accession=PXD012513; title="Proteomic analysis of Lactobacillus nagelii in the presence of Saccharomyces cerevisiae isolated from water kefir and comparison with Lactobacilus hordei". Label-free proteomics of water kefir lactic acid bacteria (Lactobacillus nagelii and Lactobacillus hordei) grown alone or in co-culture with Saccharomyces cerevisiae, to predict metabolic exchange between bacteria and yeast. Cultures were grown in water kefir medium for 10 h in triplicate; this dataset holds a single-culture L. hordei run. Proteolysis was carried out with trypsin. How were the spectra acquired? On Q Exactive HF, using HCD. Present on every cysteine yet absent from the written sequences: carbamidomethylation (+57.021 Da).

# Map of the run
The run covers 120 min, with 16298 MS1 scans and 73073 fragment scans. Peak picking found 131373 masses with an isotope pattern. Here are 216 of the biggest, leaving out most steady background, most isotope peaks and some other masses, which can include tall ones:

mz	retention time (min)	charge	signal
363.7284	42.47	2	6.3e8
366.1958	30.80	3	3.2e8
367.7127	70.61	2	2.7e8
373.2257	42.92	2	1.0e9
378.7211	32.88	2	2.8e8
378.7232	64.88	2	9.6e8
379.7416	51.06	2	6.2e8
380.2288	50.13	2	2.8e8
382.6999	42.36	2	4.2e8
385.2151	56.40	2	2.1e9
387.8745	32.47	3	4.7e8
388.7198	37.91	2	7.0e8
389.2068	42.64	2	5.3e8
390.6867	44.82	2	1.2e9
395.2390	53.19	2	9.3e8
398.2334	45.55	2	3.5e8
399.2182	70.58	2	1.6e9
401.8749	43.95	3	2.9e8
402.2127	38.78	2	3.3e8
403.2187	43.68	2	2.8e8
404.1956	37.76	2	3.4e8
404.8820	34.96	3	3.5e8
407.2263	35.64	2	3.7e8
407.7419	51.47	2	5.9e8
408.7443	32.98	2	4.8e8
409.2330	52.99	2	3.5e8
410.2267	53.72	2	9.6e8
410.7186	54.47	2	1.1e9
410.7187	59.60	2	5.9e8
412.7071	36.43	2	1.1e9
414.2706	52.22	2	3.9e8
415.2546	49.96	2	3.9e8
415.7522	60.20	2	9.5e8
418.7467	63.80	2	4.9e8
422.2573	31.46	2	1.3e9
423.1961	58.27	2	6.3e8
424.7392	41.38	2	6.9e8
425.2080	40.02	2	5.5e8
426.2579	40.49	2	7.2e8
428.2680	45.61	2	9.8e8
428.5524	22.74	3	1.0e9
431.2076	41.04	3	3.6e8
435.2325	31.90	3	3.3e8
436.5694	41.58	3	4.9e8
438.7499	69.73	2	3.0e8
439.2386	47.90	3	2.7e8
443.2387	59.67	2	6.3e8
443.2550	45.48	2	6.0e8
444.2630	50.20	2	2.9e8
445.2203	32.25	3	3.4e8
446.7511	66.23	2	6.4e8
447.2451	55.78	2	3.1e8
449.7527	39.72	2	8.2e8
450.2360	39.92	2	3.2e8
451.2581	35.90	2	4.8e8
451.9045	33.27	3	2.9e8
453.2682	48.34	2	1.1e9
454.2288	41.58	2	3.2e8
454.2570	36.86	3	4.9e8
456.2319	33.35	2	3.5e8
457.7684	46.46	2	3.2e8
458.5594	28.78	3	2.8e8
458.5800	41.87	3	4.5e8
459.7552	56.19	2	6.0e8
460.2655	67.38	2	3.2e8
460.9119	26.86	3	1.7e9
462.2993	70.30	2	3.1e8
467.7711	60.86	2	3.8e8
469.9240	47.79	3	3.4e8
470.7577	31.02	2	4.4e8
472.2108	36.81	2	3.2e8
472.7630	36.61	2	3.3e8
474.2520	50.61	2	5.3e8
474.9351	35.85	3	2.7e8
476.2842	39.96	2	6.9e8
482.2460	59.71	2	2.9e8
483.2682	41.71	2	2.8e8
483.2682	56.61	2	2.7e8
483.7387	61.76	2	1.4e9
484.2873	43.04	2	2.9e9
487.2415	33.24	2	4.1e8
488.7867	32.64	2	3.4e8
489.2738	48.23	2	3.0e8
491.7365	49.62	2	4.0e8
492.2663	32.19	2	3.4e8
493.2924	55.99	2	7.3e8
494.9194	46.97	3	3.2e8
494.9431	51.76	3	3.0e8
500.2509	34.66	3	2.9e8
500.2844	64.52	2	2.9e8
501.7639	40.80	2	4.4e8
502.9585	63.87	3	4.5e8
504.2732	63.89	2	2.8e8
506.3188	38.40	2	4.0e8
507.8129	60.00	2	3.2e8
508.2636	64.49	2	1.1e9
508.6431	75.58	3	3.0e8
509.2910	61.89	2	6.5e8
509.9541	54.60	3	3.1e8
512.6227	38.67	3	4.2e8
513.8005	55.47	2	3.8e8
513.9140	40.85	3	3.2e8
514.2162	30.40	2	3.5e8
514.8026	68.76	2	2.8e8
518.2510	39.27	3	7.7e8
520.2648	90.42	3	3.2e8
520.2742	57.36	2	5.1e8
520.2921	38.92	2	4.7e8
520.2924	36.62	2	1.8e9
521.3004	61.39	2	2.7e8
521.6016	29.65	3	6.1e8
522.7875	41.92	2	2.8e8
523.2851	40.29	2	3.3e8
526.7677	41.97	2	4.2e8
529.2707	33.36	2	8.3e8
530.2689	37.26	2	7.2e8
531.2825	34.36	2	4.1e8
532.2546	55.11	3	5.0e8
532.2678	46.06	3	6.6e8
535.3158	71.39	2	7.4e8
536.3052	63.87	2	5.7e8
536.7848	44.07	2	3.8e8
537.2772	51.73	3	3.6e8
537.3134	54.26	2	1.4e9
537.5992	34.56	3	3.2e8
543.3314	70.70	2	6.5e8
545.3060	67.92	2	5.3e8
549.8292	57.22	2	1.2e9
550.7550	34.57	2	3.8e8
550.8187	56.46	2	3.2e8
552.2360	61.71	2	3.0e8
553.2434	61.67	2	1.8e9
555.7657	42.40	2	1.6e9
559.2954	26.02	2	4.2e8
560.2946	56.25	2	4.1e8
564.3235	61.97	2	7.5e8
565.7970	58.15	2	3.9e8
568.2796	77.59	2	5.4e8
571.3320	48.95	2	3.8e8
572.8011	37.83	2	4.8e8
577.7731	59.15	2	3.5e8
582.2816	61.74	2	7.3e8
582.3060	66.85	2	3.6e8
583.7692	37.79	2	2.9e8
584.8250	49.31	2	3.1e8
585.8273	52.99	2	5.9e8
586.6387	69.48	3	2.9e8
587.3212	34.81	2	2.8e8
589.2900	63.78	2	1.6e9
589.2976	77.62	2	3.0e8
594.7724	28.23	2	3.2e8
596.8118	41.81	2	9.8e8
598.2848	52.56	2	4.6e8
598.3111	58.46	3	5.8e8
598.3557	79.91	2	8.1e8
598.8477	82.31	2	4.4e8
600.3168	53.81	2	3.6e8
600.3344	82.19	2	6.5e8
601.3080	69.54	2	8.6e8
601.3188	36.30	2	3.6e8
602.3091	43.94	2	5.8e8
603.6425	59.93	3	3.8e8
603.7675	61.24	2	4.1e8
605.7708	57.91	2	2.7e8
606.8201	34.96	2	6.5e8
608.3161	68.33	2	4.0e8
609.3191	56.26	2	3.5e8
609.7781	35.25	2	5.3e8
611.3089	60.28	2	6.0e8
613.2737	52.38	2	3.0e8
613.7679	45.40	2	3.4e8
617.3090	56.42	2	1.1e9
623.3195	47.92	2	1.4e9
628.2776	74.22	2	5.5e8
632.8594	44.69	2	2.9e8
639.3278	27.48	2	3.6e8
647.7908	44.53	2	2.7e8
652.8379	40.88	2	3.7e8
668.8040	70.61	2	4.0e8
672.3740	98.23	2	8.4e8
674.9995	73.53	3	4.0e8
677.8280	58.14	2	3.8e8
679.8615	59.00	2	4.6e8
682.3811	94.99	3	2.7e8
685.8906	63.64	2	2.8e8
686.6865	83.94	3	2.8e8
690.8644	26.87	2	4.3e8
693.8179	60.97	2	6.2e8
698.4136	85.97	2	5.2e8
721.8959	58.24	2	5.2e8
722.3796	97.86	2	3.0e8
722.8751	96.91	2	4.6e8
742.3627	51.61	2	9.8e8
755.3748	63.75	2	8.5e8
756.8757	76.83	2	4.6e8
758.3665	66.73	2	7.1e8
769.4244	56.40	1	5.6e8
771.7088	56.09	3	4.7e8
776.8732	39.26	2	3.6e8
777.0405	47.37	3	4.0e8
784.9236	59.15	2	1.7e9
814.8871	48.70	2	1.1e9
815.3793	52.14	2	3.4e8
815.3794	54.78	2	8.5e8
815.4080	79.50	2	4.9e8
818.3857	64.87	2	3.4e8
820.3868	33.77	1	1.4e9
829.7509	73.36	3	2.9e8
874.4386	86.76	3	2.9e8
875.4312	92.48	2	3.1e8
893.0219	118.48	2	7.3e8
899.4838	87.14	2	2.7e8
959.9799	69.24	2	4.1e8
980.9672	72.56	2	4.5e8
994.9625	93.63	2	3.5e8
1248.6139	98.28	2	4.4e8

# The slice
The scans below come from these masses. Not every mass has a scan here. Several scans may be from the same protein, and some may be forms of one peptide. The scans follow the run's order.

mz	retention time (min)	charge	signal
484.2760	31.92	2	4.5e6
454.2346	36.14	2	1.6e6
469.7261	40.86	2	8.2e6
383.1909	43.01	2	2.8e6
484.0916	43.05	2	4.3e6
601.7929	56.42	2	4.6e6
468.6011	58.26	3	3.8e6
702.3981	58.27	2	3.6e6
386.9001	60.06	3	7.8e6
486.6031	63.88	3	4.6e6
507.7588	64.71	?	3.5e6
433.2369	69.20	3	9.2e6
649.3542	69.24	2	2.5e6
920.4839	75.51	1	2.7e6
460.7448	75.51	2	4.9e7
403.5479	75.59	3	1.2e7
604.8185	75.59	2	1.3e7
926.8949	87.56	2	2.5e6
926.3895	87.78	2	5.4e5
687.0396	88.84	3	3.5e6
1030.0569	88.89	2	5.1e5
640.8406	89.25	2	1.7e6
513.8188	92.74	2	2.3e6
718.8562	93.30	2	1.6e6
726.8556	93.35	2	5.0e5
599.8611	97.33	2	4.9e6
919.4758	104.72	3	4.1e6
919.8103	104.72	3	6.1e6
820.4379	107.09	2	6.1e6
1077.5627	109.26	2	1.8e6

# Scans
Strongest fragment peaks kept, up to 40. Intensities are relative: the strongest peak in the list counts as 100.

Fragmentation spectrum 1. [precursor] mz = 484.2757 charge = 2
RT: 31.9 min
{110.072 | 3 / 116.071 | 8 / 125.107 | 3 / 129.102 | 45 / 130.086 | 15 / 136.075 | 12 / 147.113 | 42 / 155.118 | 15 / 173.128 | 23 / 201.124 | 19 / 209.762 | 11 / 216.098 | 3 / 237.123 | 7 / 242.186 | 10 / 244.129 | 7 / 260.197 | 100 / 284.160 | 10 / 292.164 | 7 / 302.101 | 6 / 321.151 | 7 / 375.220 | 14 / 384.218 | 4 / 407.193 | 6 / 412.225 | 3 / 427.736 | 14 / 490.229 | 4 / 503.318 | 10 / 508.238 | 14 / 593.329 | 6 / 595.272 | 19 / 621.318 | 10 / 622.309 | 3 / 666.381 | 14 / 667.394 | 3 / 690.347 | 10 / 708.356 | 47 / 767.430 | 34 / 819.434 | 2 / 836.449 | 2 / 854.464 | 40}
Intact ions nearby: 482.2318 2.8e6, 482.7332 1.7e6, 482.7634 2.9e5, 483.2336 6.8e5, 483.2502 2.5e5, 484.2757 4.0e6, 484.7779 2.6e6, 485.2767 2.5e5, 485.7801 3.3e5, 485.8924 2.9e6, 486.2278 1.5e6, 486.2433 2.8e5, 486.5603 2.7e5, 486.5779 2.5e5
Fragment assignments: y1 +K at 147.113, y2 +I at 260.197, y3 +D at 375.220, y4 +K at 503.318, y5 +Y at 666.381, y6 +T at 767.430, y6 2+ at 384.218, y7 +S at 854.464, y7 2+ at 427.736, b2 +LS at 201.124, b5 +TYK at 593.329, b6 +D at 708.356, y1-H2O at 129.102, y1-NH3 at 130.086, y2-H2O at 242.186, y7-H2O at 836.449, b3-H2O at 284.160, b6-H2O at 690.347, a2 at 173.128, internal-KD at 244.129, internal-YK at 292.164, internal-YKD at 407.193, internal-TYKD at 508.238, immonium Y at 136.075
Sequence: LSTYKDIK - 99%
Protein: Uncharacterized protein (BSQ49_12310, A0A3S6QSQ6, Liquorilactobacillus hordei)

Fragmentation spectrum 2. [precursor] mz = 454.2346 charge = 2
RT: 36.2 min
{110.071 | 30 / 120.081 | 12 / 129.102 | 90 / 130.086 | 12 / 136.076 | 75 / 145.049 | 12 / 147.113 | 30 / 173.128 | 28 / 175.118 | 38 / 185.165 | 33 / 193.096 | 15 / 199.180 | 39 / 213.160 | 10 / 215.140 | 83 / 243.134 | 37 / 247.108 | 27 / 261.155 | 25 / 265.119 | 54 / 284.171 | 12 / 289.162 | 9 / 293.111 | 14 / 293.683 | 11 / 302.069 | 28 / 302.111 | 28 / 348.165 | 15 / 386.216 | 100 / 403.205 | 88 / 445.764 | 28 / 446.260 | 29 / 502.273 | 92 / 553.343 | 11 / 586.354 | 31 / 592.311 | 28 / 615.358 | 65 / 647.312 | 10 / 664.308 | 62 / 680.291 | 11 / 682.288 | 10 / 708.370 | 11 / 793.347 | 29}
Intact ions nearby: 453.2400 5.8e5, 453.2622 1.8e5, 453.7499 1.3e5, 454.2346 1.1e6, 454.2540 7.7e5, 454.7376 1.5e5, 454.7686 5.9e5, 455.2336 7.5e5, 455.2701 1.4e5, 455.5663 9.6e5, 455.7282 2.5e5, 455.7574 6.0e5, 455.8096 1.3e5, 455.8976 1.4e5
Fragment assignments: y1 +R at 175.118, y2 +N at 289.162, y3 +N at 403.205, y4 +V at 502.273, y5 +L at 615.358, b2 +EY at 293.111, a2 at 265.119, immonium Y at 136.076
Sequence: EYLVNNR - 99%
Protein: Glutathione S-transferase (BSQ49_10615, A0A3Q8CKV7, Liquorilactobacillus hordei)

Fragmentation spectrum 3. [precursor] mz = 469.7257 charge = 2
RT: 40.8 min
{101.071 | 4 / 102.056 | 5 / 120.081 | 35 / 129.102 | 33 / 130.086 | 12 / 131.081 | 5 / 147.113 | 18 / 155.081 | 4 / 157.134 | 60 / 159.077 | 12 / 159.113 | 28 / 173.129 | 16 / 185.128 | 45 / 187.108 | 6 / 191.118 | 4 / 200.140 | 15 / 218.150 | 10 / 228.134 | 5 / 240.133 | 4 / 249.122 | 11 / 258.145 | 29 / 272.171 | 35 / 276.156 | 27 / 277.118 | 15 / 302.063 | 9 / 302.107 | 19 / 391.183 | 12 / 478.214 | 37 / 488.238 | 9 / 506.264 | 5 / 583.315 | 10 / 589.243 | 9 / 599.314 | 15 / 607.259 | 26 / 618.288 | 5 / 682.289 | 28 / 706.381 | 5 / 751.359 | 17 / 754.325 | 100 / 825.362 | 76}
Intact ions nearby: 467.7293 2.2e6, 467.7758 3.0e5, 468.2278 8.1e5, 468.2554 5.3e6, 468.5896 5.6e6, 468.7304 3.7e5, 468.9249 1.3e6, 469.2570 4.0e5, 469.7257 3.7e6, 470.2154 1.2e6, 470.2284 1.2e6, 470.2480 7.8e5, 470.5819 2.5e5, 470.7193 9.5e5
Fragment assignments: y1 +K at 147.113, y2 +E at 276.156, y3 +D at 391.183, y4 +S at 478.214, y5 +E at 607.259, y6 +F at 754.325, y7 +A at 825.362, b2 +IA at 185.128, y1-H2O at 129.102, y1-NH3 at 130.086, y2-H2O at 258.145, y5-H2O at 589.243, a2 at 157.134, internal-FE-CO at 249.122, internal-FE at 277.118, immonium E at 102.056, immonium F at 120.081
Sequence: IAFESDEK - 99%
Protein: Uncharacterized protein (BSQ49_12310, A0A3S6QSQ6, Liquorilactobacillus hordei)

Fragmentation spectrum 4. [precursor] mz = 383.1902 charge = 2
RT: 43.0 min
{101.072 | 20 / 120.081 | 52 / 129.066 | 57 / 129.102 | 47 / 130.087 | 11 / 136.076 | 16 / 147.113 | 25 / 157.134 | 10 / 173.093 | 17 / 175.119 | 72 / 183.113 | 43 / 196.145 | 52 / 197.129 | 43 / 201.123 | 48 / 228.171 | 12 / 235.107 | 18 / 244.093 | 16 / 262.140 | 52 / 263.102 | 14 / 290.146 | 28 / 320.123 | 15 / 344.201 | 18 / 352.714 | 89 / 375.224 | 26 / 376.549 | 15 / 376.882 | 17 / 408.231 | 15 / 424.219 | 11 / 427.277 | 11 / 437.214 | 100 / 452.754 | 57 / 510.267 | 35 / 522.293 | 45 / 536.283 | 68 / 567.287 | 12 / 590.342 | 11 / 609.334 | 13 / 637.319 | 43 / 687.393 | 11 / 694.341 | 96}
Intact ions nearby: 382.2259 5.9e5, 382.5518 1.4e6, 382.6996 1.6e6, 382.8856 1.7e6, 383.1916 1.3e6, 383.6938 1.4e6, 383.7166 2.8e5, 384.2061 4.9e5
Fragment assignments: y1 +K at 147.113, y2 +D at 262.140, y3 +L at 375.224, y4 +F at 522.293, y5 +D at 637.319, y6 +G at 694.341, b2 +AG at 129.066, b3 +D at 244.093, y1-H2O at 129.102, y1-NH3 at 130.087, a2 at 101.072, internal-GDF at 320.123, immonium F at 120.081
Sequence: AGDFLDK - 90%
Protein: Uncharacterized protein (BSQ49_12310, A0A3S6QSQ6, Liquorilactobacillus hordei)

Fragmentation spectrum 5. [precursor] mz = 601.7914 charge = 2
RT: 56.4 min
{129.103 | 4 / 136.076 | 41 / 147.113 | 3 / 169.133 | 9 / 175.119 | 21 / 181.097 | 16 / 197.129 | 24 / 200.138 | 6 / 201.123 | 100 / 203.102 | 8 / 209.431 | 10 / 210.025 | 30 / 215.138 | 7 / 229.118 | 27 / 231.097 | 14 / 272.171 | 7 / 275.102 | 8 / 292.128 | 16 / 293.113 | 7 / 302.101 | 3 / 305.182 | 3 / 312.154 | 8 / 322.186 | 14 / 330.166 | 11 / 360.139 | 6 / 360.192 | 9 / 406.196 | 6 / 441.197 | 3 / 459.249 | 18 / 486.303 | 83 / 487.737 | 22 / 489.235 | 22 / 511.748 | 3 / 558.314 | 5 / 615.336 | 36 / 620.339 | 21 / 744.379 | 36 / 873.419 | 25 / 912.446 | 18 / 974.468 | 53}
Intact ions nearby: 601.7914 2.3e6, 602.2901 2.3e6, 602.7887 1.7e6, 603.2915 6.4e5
Fragment assignments: y1 +R at 175.119, y2 +F at 322.186, y3 +H at 459.249, y4 +V at 558.314, y5 +G at 615.336, y6 +E at 744.379, y7 +E at 873.419, y8 +T at 974.468, y8 2+ at 487.737, b2 +DI at 229.118, b3 +T at 330.166, b3-H2O at 312.154, a2 at 201.123, internal-IT-H2O at 197.129, internal-TE-CO at 203.102, internal-IT at 215.138, internal-TE at 231.097, internal-TEE at 360.139
Sequence: DITEEGVHFR - 99%
Protein: Queuine tRNA-ribosyltransferase (tgt, A0A3Q8CJZ6, Liquorilactobacillus hordei)

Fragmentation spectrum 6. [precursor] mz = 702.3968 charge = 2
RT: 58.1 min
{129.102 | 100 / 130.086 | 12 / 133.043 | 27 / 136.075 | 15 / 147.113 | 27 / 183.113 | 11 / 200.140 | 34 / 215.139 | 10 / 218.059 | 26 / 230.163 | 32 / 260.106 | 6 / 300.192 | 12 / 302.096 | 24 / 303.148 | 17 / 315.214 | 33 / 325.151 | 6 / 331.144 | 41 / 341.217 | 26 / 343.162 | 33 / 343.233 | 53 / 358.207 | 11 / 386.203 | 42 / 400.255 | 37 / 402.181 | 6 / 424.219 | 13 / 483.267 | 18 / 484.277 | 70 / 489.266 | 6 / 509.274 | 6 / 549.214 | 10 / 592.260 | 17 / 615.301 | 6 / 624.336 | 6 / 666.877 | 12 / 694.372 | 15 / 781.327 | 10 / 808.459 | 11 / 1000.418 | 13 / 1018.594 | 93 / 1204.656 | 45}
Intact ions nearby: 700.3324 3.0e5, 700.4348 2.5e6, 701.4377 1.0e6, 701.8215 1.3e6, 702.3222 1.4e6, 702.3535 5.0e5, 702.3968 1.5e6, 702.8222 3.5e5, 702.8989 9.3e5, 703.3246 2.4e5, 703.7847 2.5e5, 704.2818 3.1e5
Fragment assignments: y1 +K at 147.113, y4 +GGY at 424.219, y6 +TV at 624.336, y8 +IA at 808.459, y10 +PI at 1018.594, y12 +GE at 1204.656, y13 2+ +K at 666.877, b2 +AK at 200.140, b4 +GE at 386.203, y1-H2O at 129.102, y1-NH3 at 130.086, b2-NH3 at 183.113, a4 at 358.207, immonium Y at 136.075
Sequence: AKGEPIIATVGGYK - 99%
Protein: Hydrolase (BSQ49_03100, A0A3Q8C908, Liquorilactobacillus hordei)

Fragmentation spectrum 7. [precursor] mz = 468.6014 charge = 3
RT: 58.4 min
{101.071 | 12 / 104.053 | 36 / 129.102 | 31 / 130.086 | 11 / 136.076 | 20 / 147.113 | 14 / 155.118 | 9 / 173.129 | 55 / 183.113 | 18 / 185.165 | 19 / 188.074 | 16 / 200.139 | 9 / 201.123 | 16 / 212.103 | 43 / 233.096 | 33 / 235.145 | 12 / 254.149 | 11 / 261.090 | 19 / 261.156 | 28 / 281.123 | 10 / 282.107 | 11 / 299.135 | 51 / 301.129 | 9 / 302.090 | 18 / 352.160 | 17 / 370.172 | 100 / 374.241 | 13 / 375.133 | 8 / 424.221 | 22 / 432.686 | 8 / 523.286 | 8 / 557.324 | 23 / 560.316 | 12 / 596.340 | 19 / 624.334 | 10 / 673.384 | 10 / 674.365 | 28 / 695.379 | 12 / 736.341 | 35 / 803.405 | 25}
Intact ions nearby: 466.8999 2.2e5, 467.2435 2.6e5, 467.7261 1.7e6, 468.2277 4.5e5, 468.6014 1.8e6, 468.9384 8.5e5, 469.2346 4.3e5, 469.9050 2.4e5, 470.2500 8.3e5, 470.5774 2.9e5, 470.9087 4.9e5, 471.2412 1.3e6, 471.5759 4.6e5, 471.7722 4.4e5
Same neutral mass as scan 6, at another charge and at about the same time. Recurring here: that scan's b2, y1, y4 and y6.
Fragment assignments: y1 +K at 147.113, y4 +GGY at 424.221, y5 +V at 523.286, y6 +T at 624.334, b2 +AK at 200.139, b6 at 596.340, y1-H2O at 129.102, y1-NH3 at 130.086, b2-NH3 at 183.113, immonium Y at 136.076
Sequence: AKGEPIIATVGGYK - 99%
Protein: Hydrolase (BSQ49_03100, A0A3Q8C908, Liquorilactobacillus hordei)
Likely also present: MENWLNK, charge 2, m/z 467.73; its peaks: b2 at 261.090, y2 at 261.156, y3 at 374.241, b3 at 375.133, y4 at 560.316, y5 at 674.365, y6 at 803.405

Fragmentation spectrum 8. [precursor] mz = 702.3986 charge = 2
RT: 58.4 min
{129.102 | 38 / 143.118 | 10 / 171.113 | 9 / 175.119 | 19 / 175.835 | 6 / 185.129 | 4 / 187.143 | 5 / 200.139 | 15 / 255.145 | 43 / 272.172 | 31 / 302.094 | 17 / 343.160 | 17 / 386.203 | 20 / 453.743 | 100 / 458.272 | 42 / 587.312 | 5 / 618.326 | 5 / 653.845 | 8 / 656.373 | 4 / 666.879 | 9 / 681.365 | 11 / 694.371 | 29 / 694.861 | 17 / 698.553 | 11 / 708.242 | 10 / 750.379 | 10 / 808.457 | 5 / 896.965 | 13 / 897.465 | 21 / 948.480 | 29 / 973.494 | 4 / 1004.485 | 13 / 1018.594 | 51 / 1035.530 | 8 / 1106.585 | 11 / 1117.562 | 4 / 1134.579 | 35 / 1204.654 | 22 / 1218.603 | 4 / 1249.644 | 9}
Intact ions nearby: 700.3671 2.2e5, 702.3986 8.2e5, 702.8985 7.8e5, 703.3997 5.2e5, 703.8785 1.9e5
Same precursor as scan 6 and at about the same time. The peaks in common include scan 6's b2, b4, y8, y10, y12 and y13 2+.
Fragment assignments: y8 at 808.457, y10 +PI at 1018.594, y12 +GE at 1204.654, y13 2+ +K at 666.879, b2 +AK at 200.139, b4 +GE at 386.203, y1-H2O at 129.102
Sequence: AKGEPIIATVGGYK - 90%
Protein: Hydrolase (BSQ49_03100, A0A3Q8C908, Liquorilactobacillus hordei)

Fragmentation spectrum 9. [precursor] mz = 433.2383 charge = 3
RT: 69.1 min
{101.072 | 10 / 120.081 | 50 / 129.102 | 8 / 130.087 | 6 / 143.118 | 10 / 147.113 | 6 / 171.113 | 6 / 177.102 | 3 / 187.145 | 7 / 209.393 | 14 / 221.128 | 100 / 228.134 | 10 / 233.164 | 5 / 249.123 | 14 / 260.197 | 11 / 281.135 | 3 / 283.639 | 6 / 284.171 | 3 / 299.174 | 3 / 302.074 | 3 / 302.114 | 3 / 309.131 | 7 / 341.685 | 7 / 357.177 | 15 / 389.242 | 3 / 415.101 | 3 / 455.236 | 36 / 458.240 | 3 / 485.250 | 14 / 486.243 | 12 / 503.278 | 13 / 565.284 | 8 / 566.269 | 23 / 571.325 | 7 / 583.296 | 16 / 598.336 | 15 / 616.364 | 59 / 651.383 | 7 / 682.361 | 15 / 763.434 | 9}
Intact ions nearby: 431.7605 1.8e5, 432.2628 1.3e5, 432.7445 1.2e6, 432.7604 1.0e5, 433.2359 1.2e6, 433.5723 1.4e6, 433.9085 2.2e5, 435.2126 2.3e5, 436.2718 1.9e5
Fragment assignments: y1 +K at 147.113, y2 +H at 284.171, y5 +GGG at 455.236, y6 +Q at 583.296, y7 +V at 682.361, y7 2+ at 341.685, b3 +QGL at 299.174, y1-H2O at 129.102, y1-NH3 at 130.087, y6-NH3 at 566.269, y6-NH3 2+ at 283.639, b5-H2O at 485.250, b5-NH3 at 486.243, b6-H2O at 598.336, a1 at 101.072, internal-GL-CO at 143.118, internal-GL at 171.113, internal-VQ at 228.134, internal-GGGH at 309.131, immonium F at 120.081
Sequence: QGLFGIVQGGGHK - 99%
Protein: Queuine tRNA-ribosyltransferase (tgt, A0A3Q8CJZ6, Liquorilactobacillus hordei)

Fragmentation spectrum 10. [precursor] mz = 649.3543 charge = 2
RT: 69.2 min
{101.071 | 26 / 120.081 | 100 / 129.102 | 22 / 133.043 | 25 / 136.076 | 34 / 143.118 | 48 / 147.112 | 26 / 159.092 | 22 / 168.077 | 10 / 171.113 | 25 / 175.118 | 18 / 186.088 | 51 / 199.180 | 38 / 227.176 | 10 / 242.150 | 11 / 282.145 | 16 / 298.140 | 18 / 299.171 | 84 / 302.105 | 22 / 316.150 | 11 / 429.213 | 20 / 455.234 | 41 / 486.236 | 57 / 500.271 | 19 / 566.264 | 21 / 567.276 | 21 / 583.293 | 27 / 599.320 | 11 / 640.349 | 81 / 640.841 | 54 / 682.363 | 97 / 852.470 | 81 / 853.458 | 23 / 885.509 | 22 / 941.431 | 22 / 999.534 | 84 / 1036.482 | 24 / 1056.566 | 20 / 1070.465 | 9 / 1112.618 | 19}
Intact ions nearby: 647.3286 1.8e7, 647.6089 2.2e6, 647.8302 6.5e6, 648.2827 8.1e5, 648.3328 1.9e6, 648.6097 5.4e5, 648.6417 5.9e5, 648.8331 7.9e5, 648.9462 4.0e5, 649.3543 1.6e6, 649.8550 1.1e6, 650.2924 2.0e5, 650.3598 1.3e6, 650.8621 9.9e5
Same neutral mass as scan 9, at another charge and at about the same time. The peaks in common include scan 9's b3, y1, y5, y6 and y7.
Fragment assignments: y1 +K at 147.112, y5 at 455.234, y6 +Q at 583.293, y7 +V at 682.363, y9 +GI at 852.470, y10 +F at 999.534, y10 2+ at 500.271, y11 +L at 1112.618, b2 +QG at 186.088, b3 +L at 299.171, y1-H2O at 129.102, y6-NH3 at 566.264, b2-H2O at 168.077, b3-NH3 at 282.145, b4-NH3 at 429.213, b5-NH3 at 486.236, b6-NH3 at 599.320, a1 at 101.071, parent-H2O 2+ at 640.349, parent-NH3 2+ at 640.841, internal-GL-CO at 143.118, internal-GL at 171.113, immonium F at 120.081
Sequence: QGLFGIVQGGGHK - 99%
Protein: Queuine tRNA-ribosyltransferase (tgt, A0A3Q8CJZ6, Liquorilactobacillus hordei)

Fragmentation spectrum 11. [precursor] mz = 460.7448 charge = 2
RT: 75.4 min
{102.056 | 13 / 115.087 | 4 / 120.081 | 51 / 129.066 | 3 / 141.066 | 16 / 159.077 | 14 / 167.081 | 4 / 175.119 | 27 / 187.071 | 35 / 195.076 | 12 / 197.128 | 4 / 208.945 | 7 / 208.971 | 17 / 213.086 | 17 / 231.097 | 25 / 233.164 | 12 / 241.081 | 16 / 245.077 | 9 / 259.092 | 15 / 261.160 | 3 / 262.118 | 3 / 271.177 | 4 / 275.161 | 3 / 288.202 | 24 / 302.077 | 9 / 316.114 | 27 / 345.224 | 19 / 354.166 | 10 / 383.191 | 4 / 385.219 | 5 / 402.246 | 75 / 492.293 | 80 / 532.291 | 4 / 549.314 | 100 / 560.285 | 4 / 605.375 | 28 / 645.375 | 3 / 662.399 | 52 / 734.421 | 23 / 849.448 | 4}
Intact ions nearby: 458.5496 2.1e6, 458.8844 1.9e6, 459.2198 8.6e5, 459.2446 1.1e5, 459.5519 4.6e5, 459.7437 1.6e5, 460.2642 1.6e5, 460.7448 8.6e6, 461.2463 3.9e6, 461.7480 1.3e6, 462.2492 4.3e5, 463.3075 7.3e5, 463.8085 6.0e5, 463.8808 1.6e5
Fragment assignments: y1 +R at 175.119, y2 +L at 288.202, y3 +G at 345.224, y4 +F at 492.293, y5 +I at 605.375, y6 +E at 734.421, y7 +D at 849.448, b2 +AD at 187.071, b3 +E at 316.114, y2-NH3 at 271.177, a2 at 159.077, internal-IF-CO at 233.164, internal-DE at 245.077, internal-IF at 261.160, immonium E at 102.056, immonium F at 120.081
Sequence: ADEIFGLR - 99%
Protein: Queuine tRNA-ribosyltransferase (tgt, A0A3Q8CJZ6, Liquorilactobacillus hordei)

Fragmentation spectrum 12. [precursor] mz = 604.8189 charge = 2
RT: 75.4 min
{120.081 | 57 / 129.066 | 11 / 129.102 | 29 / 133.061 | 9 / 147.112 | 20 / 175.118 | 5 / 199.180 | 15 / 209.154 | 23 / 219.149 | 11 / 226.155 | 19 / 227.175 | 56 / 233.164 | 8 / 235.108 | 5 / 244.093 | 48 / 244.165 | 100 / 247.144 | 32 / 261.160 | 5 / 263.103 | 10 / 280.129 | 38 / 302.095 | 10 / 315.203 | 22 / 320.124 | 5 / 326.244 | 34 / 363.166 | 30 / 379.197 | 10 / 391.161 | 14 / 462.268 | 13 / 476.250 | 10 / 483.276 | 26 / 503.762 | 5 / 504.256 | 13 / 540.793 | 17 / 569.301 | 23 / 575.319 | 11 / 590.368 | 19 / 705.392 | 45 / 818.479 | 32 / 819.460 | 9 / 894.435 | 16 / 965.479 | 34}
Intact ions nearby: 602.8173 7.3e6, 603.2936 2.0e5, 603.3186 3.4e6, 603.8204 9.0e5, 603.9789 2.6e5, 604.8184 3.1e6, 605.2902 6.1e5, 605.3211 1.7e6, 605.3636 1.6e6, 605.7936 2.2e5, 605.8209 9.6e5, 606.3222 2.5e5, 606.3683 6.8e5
Compared with scan 4, the neutral mass is about 443.26 Da heavier. The peaks in common include scan 4's b2, b3 and y1. Shifted by that mass: scan 4's y2 to 705.392 (y6 here), y3 to 818.479 (y7 here).
Fragment assignments: y1 +K at 147.112, y2 +P at 244.165, y3 +A at 315.203, y4 +F at 462.268, y5 +K at 590.368, y6 +D at 705.392, y7 +L at 818.479, y8 2+ +F at 483.276, y9 2+ +D at 540.793, y10 2+ +G at 569.301, b2 +AG at 129.066, b3 +D at 244.093, b4 +F at 391.161, b8 at 894.435, b9 +A at 965.479, y1-H2O at 129.102, y2-H2O at 226.155, a4 at 363.166, internal-FL-CO at 233.164, internal-DF-CO at 235.108, internal-FL at 261.160, internal-DF at 263.103, internal-GDF at 320.124, immonium F at 120.081
Sequence: AGDFLDKFAPK - 99%
Protein: Uncharacterized protein (BSQ49_12310, A0A3S6QSQ6, Liquorilactobacillus hordei)

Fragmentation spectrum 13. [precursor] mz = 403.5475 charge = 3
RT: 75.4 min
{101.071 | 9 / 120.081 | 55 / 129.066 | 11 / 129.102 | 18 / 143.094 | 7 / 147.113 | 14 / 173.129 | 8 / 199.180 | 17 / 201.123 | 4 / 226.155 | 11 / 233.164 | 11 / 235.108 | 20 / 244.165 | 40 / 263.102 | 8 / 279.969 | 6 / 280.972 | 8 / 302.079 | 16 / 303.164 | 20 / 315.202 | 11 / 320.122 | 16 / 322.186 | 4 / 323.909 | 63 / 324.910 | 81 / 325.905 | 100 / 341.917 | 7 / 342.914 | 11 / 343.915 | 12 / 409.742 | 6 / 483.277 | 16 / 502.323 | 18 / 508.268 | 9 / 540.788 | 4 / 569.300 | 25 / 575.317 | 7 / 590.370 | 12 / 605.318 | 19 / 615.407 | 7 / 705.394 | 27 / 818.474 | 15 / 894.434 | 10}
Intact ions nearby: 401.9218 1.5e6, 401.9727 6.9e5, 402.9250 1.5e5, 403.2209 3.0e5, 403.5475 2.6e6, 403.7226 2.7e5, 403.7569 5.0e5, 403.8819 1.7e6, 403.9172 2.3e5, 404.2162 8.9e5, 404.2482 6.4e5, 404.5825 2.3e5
Same neutral mass as scan 12, at another charge and at about the same time. Recurring here: that scan's y2, y3, y5, y6, y7, y8 2+, y9 2+ and y10 2+.
Fragment assignments: y1 +K at 147.113, y2 +P at 244.165, y3 +A at 315.202, y5 +KF at 590.370, y6 +D at 705.394, y7 +L at 818.474, y7 2+ at 409.742, y8 2+ +F at 483.277, y9 2+ +D at 540.788, y10 2+ +G at 569.300, b2 +AG at 129.066, b8 at 894.434, y1-H2O at 129.102, y2-H2O at 226.155, a2 at 101.071, internal-GDF at 320.122, immonium F at 120.081
Sequence: AGDFLDKFAPK - 99%
Protein: Uncharacterized protein (BSQ49_12310, A0A3S6QSQ6, Liquorilactobacillus hordei)

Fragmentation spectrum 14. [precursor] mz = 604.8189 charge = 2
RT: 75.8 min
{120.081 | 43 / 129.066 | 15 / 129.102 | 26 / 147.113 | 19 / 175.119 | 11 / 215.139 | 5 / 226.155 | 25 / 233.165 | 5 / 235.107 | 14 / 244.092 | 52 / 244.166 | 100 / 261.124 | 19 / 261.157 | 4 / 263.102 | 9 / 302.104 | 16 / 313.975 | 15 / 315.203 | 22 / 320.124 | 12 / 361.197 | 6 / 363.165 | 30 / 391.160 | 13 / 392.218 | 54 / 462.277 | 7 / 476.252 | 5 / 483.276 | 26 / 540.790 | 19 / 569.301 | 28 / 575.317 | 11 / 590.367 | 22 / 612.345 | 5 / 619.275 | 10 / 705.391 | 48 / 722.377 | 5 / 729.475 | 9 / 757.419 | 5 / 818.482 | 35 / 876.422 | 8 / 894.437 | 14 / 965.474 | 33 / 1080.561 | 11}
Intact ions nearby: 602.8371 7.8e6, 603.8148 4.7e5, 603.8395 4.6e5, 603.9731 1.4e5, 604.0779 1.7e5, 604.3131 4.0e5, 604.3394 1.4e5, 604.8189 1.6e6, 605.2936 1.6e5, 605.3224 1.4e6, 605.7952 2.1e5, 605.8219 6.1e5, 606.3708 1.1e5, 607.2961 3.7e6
Same precursor as scan 12 and at about the same time. The peaks in common include scan 12's y2, y3, y5, y6, y7, y8 2+, y9 2+ and y10 2+.
Fragment assignments: y1 +K at 147.113, y2 +P at 244.166, y3 +A at 315.203, y5 +KF at 590.367, y6 +D at 705.391, y7 +L at 818.482, y8 2+ +F at 483.276, y9 2+ +D at 540.790, y10 2+ +G at 569.301, b2 +AG at 129.066, b3 +D at 244.092, b4 +F at 391.160, b6 +LD at 619.275, b8 +KF at 894.437, b9 +A at 965.474, y1-H2O at 129.102, y2-H2O at 226.155, b8-H2O at 876.422, a4 at 363.165, internal-DF-CO at 235.107, internal-DF at 263.102, internal-GDF at 320.124, immonium F at 120.081
Sequence: AGDFLDKFAPK - 99%
Protein: Uncharacterized protein (BSQ49_12310, A0A3S6QSQ6, Liquorilactobacillus hordei)

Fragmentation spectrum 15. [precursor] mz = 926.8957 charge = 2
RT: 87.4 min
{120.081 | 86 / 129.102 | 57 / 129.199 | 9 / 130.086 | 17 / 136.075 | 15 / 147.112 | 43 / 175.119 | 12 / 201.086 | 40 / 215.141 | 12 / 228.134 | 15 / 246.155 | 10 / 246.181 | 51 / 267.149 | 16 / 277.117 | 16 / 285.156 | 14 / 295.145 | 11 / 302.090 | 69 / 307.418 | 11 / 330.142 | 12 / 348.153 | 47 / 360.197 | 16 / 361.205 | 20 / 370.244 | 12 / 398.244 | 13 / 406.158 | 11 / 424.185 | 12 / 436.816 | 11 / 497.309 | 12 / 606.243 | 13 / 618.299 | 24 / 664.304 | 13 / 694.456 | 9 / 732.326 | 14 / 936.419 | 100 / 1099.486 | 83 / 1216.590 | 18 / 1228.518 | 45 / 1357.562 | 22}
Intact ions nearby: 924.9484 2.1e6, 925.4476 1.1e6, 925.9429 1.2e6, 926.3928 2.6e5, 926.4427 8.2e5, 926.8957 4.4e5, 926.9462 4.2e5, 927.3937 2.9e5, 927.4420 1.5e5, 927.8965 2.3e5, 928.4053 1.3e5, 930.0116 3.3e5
Fragment assignments: y1 +R at 175.119, y2 +A at 246.155, y3 +N at 360.197, y6 +NEE at 732.326, y8 +GF at 936.419, y9 +Y at 1099.486, y10 +E at 1228.518, y11 +E at 1357.562, b2 +EA at 201.086, b3 +F at 348.153, y10-NH3 2+ at 606.243, b3-H2O at 330.142, internal-FF-CO at 267.149, internal-FE at 277.117, internal-FF at 295.145, internal-FEE at 406.158, internal-FFE at 424.185, immonium F at 120.081, immonium Y at 136.075
Sequence: EAFFEEYGFNEENAR via the M+1 peak - 99%
Protein: Queuine tRNA-ribosyltransferase (tgt, A0A3Q8CJZ6, Liquorilactobacillus hordei)

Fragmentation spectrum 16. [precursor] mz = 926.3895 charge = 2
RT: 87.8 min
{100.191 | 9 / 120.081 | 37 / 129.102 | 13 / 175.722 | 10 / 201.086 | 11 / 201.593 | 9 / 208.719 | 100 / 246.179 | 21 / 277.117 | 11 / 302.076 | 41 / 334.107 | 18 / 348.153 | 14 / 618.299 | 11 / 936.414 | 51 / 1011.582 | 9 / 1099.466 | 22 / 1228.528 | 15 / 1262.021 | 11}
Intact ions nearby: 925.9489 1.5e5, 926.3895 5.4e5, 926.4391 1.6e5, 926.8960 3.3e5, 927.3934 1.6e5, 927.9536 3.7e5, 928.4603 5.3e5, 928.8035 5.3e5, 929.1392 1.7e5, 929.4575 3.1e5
Fragment assignments: y8 at 936.414, y9 +Y at 1099.466, y10 +E at 1228.528, b2 +EA at 201.086, b3 +F at 348.153, immonium F at 120.081
Sequence: EAFFEEYGFNEENAR - 90%
Protein: Queuine tRNA-ribosyltransferase (tgt, A0A3Q8CJZ6, Liquorilactobacillus hordei)

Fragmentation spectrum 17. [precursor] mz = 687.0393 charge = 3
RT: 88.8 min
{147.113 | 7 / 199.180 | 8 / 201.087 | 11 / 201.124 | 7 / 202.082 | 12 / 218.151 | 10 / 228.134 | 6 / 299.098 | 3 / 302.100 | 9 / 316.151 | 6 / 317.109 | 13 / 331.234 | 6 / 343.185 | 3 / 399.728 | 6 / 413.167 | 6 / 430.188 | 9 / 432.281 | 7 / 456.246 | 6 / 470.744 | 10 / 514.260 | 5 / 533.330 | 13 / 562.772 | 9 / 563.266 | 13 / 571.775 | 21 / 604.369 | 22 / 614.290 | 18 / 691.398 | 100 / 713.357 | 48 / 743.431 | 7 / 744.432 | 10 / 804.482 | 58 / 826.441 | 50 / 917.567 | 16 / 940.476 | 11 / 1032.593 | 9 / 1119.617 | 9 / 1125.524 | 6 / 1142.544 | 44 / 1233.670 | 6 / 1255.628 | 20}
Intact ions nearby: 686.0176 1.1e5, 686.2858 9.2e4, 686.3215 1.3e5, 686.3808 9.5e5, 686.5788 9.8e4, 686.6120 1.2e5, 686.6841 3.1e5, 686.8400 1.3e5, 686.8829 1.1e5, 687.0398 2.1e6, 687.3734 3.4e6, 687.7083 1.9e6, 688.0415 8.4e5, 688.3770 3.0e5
Fragment assignments: y1 +K at 147.113, y2 +A at 218.151, y3 +L at 331.234, y4 +T at 432.281, y5 +T at 533.330, y6 +A at 604.369, y7 +S at 691.398, y8 +I at 804.482, y9 +L at 917.567, y10 +D at 1032.593, y11 +S at 1119.617, y12 +N at 1233.670, b3 +AGV at 228.134, b6 +RDD at 614.290, b7 +V at 713.357, b8 +L at 826.441, b9 +N at 940.476, b9 2+ at 470.744, b10 2+ +S at 514.260, b11 +D at 1142.544, b11 2+ at 571.775, b12 +L at 1255.628, y2-NH3 at 201.124, b11-NH3 at 1125.524, b11-H2O 2+ at 562.772, b11-NH3 2+ at 563.266, internal-NS at 202.082, internal-NSD-H2O at 299.098, internal-SDL at 316.151, internal-NSD at 317.109
Sequence: AGVRDDVLNSDLISATTLAK - 99%
Protein: Hydrolase (BSQ49_03100, A0A3Q8C908, Liquorilactobacillus hordei)

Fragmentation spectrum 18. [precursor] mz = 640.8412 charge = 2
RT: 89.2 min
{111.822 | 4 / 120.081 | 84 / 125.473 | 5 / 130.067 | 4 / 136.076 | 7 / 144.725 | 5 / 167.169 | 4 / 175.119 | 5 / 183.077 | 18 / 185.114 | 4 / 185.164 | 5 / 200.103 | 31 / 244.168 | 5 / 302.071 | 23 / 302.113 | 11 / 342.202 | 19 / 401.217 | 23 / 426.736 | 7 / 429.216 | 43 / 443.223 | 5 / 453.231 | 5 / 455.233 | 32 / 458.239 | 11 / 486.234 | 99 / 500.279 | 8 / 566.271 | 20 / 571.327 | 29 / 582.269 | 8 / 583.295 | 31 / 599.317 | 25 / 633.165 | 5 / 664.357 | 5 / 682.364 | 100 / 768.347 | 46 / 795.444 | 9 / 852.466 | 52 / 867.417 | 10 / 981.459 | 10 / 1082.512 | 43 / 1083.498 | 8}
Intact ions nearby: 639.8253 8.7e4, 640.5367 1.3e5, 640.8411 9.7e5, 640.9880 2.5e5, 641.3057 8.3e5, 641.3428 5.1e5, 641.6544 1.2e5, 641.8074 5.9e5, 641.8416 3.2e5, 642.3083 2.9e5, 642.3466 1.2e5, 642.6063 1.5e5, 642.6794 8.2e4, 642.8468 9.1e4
Against scan 9, the neutral mass is about 17.03 Da lighter. Shared peaks include that scan's y5, y6 and y7.
Fragment assignments: y5 at 455.233, y6 +Q at 583.295, y7 +V at 682.364, y8 +I at 795.444, y9 +G at 852.466, y9 2+ at 426.736, y10 2+ +F at 500.279, b4 at 429.216, b5 +G at 486.234, b6 +I at 599.317, y6-NH3 at 566.271, a4 at 401.217, a5 at 458.239, a6 at 571.327, immonium F at 120.081
Sequence: [-17.0265]-QGLFGIVQGGGHK - 99%
Protein: Queuine tRNA-ribosyltransferase (tgt, A0A3Q8CJZ6, Liquorilactobacillus hordei)

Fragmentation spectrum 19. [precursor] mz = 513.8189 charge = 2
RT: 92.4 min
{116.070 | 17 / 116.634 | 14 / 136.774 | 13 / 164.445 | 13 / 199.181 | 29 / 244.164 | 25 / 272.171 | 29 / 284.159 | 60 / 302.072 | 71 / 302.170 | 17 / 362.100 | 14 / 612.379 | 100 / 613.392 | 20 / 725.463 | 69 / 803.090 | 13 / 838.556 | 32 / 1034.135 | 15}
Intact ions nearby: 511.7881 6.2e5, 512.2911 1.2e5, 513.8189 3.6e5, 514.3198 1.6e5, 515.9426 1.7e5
Fragment assignments: y2 +PR at 272.171, y5 +NLI at 612.379, y6 +I at 725.463, b3 +STL at 302.170, b3-H2O at 284.159
Sequence: STLINLIPR - 99%
Protein: Multidrug ABC transporter ATP-binding protein (BSQ50_08155, A0A3S6QWH4, Liquorilactobacillus nagelii)

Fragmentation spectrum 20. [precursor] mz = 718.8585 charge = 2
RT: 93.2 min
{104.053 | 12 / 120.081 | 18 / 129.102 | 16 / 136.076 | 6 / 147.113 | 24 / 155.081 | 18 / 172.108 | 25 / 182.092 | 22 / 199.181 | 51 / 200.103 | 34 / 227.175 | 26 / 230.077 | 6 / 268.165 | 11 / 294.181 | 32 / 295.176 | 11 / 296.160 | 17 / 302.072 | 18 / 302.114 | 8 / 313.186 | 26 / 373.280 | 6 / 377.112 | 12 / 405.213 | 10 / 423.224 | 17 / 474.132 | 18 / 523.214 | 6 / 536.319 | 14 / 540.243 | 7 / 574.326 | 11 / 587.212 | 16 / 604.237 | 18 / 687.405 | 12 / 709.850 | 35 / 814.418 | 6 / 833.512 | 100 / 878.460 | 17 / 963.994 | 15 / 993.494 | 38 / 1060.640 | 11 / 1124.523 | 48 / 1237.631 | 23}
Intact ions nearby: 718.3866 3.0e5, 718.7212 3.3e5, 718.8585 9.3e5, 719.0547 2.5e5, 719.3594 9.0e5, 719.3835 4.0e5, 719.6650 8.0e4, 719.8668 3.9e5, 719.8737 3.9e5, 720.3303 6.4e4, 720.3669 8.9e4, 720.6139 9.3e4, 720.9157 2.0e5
Fragment assignments: y1 +K at 147.113, y2 +F at 294.181, y3 +E at 423.224, y7 at 878.460, y8 +D at 993.494, y9 +M at 1124.523, b2 +QA at 200.103, b3 +I at 313.186, y1-H2O at 129.102, y3-H2O at 405.213, b2-H2O at 182.092, b3-H2O at 295.176, b3-NH3 at 296.160, a2 at 172.108, parent-H2O 2+ at 709.850, internal-LL-CO at 199.181, internal-LL at 227.175, internal-DN at 230.077, immonium M at 104.053, immonium F at 120.081
Sequence: QAIMDDNLLEFK - 99%
Protein: Queuine tRNA-ribosyltransferase (tgt, A0A3Q8CJZ6, Liquorilactobacillus hordei)

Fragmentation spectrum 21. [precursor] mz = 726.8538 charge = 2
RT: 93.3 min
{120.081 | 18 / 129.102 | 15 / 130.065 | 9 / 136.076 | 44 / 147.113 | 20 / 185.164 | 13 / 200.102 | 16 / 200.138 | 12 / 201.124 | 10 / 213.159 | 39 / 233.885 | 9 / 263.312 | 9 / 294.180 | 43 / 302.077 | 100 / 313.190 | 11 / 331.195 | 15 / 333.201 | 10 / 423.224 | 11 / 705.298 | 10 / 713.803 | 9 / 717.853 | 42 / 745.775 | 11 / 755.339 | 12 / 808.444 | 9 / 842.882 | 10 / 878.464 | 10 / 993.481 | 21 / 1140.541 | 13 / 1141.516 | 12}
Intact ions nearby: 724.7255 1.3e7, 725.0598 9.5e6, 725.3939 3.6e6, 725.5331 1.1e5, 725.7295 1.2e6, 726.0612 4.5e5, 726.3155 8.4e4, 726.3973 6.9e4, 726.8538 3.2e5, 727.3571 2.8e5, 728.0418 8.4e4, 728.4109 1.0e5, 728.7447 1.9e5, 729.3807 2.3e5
Compared with scan 20, the neutral mass is about 15.99 Da heavier. Shared peaks include scan 20's b2, b3, y1, y2, y3, y7 and y8.
Fragment assignments: y1 +K at 147.113, y2 +F at 294.180, y3 +E at 423.224, y7 at 878.464, y8 +D at 993.481, y9 +M[+15.9949] at 1140.541, b2 +QA at 200.102, b3 +I at 313.190, y1-H2O at 129.102, b10-H2O at 1141.516, parent-H2O 2+ at 717.853, immonium F at 120.081
Sequence: QAIM[+15.9949]DDNLLEFK - 99%
Protein: Queuine tRNA-ribosyltransferase (tgt, A0A3Q8CJZ6, Liquorilactobacillus hordei)

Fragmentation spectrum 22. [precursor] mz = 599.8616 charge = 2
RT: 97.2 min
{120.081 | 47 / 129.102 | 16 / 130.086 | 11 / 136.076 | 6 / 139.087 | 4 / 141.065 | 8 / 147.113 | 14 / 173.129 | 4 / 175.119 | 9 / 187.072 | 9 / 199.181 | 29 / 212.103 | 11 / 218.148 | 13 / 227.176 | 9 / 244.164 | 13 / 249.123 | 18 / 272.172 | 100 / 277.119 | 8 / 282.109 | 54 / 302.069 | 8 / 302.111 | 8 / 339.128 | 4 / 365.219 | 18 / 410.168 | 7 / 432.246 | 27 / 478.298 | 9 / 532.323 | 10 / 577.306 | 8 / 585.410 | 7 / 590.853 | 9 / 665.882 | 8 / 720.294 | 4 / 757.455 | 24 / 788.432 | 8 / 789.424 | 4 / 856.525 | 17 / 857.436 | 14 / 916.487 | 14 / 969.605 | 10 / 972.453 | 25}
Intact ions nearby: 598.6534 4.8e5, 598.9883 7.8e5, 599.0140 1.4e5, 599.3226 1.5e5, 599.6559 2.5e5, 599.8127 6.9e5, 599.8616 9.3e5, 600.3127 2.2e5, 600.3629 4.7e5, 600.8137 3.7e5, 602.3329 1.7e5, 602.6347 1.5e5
Fragment assignments: y1 +R at 175.119, y5 at 585.410, y7 +GD at 757.455, y8 +V at 856.525, y9 +I at 969.605, b2-H2O at 212.103, parent-H2O 2+ at 590.853
Sequence: QTIVGDIALLR - 90%
Protein: Hydrolase (BSQ49_03100, A0A3Q8C908, Liquorilactobacillus hordei)

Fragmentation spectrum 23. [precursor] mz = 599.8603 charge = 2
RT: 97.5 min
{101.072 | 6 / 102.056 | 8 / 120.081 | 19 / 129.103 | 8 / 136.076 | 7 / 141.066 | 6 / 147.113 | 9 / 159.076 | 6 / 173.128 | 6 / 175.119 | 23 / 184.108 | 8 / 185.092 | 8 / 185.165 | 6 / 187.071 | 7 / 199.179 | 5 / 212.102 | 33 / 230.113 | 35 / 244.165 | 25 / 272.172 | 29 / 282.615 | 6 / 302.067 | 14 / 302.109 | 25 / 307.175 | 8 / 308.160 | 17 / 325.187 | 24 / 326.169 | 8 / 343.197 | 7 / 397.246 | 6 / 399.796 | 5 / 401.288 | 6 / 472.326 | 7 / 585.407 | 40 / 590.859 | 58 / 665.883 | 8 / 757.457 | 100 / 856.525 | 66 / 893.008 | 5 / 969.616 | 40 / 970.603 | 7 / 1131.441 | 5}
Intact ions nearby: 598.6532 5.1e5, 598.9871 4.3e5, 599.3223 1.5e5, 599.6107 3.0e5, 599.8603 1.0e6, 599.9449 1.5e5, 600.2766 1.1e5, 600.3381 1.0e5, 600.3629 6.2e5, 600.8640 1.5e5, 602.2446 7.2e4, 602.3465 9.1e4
The same precursor as scan 22 and at about the same time. Recurring here: that scan's y1, y5, y7, y8 and y9.
Fragment assignments: y1 +R at 175.119, y3 +LL at 401.288, y4 +A at 472.326, y5 +I at 585.407, y7 +GD at 757.457, y8 +V at 856.525, y9 +I at 969.616, b2 +QT at 230.113, b3 +I at 343.197, b2-H2O at 212.102, b3-H2O at 325.187, b3-NH3 at 326.169, a1 at 101.072, parent-H2O 2+ at 590.859
Sequence: QTIVGDIALLR - 99%
Protein: Hydrolase (BSQ49_03100, A0A3Q8C908, Liquorilactobacillus hordei)

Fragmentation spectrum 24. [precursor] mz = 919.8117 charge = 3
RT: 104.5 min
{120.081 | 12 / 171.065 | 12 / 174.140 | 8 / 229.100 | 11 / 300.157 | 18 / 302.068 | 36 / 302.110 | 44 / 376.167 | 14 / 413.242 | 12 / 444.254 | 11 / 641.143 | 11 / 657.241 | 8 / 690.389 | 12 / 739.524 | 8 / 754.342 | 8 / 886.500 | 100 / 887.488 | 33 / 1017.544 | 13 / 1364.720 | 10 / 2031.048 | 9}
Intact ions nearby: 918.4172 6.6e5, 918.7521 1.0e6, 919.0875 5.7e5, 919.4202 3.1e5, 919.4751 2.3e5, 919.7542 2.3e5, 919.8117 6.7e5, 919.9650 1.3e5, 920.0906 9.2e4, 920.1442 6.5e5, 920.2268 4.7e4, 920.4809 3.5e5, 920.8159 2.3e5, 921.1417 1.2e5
Fragment assignments: y7 at 690.389, y9 +PV at 886.500, y10 +M at 1017.544, b3 +LGE at 300.157, b4 +I at 413.242, b13 at 1364.720, internal-PM at 229.100, immonium F at 120.081
Sequence: LGEIITPHGTFPTPMFMPVGTQASVK via the M+1 peak - 60%
Protein: Queuine tRNA-ribosyltransferase (tgt, A0A3Q8CJZ6, Liquorilactobacillus hordei), if the peptide is right

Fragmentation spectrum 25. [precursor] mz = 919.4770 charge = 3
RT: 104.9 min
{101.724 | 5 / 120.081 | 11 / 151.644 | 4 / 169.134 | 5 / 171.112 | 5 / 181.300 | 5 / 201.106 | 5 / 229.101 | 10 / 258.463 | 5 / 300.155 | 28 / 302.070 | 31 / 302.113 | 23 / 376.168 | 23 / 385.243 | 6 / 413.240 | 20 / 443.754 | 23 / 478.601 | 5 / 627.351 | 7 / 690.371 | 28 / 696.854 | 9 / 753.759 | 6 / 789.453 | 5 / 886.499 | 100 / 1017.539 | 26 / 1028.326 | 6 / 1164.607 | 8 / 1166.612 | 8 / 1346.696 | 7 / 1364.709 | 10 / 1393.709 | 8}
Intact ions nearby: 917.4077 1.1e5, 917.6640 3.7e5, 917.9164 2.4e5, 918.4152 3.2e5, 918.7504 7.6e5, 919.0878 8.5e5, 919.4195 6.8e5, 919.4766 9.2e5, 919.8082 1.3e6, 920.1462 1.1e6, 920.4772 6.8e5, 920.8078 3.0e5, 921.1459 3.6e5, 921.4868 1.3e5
Fragment assignments: y7 at 690.371, y8 +V at 789.453, y9 +P at 886.499, y9 2+ at 443.754, y10 +M at 1017.539, y11 +F at 1164.607, y13 2+ +PM at 696.854, b2 +LG at 171.112, b3 +E at 300.155, b4 +I at 413.240, b11 at 1166.612, b13 +PT at 1364.709, a4 at 385.243, internal-PM-CO at 201.106, internal-PM at 229.101, internal-PMF at 376.168, immonium F at 120.081
Sequence: LGEIITPHGTFPTPMFMPVGTQASVK - 90%
Protein: Queuine tRNA-ribosyltransferase (tgt, A0A3Q8CJZ6, Liquorilactobacillus hordei)

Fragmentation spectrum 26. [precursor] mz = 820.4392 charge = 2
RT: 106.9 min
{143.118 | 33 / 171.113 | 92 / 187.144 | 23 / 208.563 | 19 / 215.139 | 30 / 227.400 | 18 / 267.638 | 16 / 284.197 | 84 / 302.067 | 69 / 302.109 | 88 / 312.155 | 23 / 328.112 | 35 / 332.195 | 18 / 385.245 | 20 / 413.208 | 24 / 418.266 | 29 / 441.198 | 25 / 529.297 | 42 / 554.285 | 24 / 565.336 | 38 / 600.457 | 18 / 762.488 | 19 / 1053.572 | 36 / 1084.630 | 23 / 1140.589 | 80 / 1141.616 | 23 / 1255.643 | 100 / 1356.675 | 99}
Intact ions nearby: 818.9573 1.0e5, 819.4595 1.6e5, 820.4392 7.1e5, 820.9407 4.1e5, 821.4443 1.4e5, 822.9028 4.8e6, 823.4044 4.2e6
Fragment assignments: y4 at 418.266, y5 +F at 565.336, y10 at 1053.572, y11 +S at 1140.589, y12 +D at 1255.643, y13 +T at 1356.675, b2 +GI at 171.113, b3 +L at 284.197, b4 +T at 385.245, a2 at 143.118, internal-LT-CO at 187.144, internal-LT at 215.139
Sequence: GILTDSGGFQVFSLAK - 90%
Protein: Queuine tRNA-ribosyltransferase (tgt, A0A3Q8CJZ6, Liquorilactobacillus hordei)

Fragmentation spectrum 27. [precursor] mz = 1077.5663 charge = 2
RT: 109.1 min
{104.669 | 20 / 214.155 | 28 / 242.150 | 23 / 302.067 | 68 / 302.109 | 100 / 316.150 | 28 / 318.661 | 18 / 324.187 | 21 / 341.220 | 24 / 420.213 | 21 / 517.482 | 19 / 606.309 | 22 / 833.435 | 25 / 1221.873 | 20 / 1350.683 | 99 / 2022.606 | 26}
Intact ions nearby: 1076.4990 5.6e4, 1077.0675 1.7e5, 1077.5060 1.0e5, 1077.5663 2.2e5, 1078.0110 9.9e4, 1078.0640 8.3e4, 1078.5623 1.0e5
Fragment assignments: y4 at 420.213, y6 +SV at 606.309, y9 +GGL at 833.435, y14 at 1350.683, b2 +QL at 242.150, b3 +V at 341.220, b3-NH3 at 324.187, a2 at 214.155, internal-SLD at 316.150
Sequence: QLVSLDFPGYSIGGLSVGESK via the M+1 peak - 90%
Protein: Queuine tRNA-ribosyltransferase (tgt, A0A3Q8CJZ6, Liquorilactobacillus hordei)

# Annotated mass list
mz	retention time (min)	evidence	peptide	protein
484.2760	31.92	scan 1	LSTYKDIK	Uncharacterized protein (A0A3S6QSQ6)
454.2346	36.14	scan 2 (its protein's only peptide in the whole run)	EYLVNNR	Glutathione S-transferase (A0A3Q8CKV7) (rests on one peptide)
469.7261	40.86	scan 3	IAFESDEK	Uncharacterized protein (A0A3S6QSQ6)
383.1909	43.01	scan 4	AGDFLDK	Uncharacterized protein (A0A3S6QSQ6)
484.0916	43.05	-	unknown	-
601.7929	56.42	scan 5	DITEEGVHFR	tgt
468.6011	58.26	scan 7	AKGEPIIATVGGYK	Hydrolase (A0A3Q8C908)
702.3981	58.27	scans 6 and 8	AKGEPIIATVGGYK	Hydrolase (A0A3Q8C908)
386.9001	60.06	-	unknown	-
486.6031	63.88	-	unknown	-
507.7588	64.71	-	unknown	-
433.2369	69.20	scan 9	QGLFGIVQGGGHK	tgt
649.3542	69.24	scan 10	QGLFGIVQGGGHK	tgt
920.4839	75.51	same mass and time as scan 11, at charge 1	ADEIFGLR	tgt
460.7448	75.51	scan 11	ADEIFGLR	tgt
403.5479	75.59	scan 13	AGDFLDKFAPK	Uncharacterized protein (A0A3S6QSQ6)
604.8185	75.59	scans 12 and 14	AGDFLDKFAPK	Uncharacterized protein (A0A3S6QSQ6)
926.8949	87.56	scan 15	EAFFEEYGFNEENAR via the M+1 peak	tgt
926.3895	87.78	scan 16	EAFFEEYGFNEENAR	tgt
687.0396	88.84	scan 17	AGVRDDVLNSDLISATTLAK	Hydrolase (A0A3Q8C908)
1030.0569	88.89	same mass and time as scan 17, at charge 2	AGVRDDVLNSDLISATTLAK	Hydrolase (A0A3Q8C908)
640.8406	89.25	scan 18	[-17.0265]-QGLFGIVQGGGHK	tgt
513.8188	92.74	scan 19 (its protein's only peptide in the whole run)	STLINLIPR	Multidrug ABC transporter ATP-binding protein (A0A3S6QWH4) (rests on one peptide)
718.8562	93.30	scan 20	QAIMDDNLLEFK	tgt
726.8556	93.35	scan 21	QAIM[+15.9949]DDNLLEFK	tgt
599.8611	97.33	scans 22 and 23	QTIVGDIALLR	Hydrolase (A0A3Q8C908)
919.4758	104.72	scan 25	LGEIITPHGTFPTPMFMPVGTQASVK	tgt
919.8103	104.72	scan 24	LGEIITPHGTFPTPMFMPVGTQASVK via the M+1 peak (uncertain)	tgt, if the peptide is right
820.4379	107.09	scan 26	GILTDSGGFQVFSLAK	tgt
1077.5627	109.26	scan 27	QLVSLDFPGYSIGGLSVGESK via the M+1 peak	tgt

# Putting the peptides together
- Scans 1, 3, 4, 12, 13 and 14: 4 peptides of Uncharacterized protein (BSQ49_12310, A0A3S6QSQ6, Liquorilactobacillus hordei). These scans cover residues 2-12, 38-45 and 47-54 of its 78 residues.
- Scans 5, 9, 10, 11, 15, 16, 18, 20, 21, 25, 26 and 27: 8 peptides of Queuine tRNA-ribosyltransferase (tgt, A0A3Q8CJZ6, Liquorilactobacillus hordei). These scans cover residues 21-46, 92-107, 110-119, 186-198, 207-227, 327-334 and 353-379 of its 381 residues. Scan 24 may belong here too.
- Scans 6, 7, 8, 17, 22 and 23: 3 peptides of Hydrolase (BSQ49_03100, A0A3Q8C908, Liquorilactobacillus hordei). These scans cover residues 11-30 and 37-61 of its 172 residues.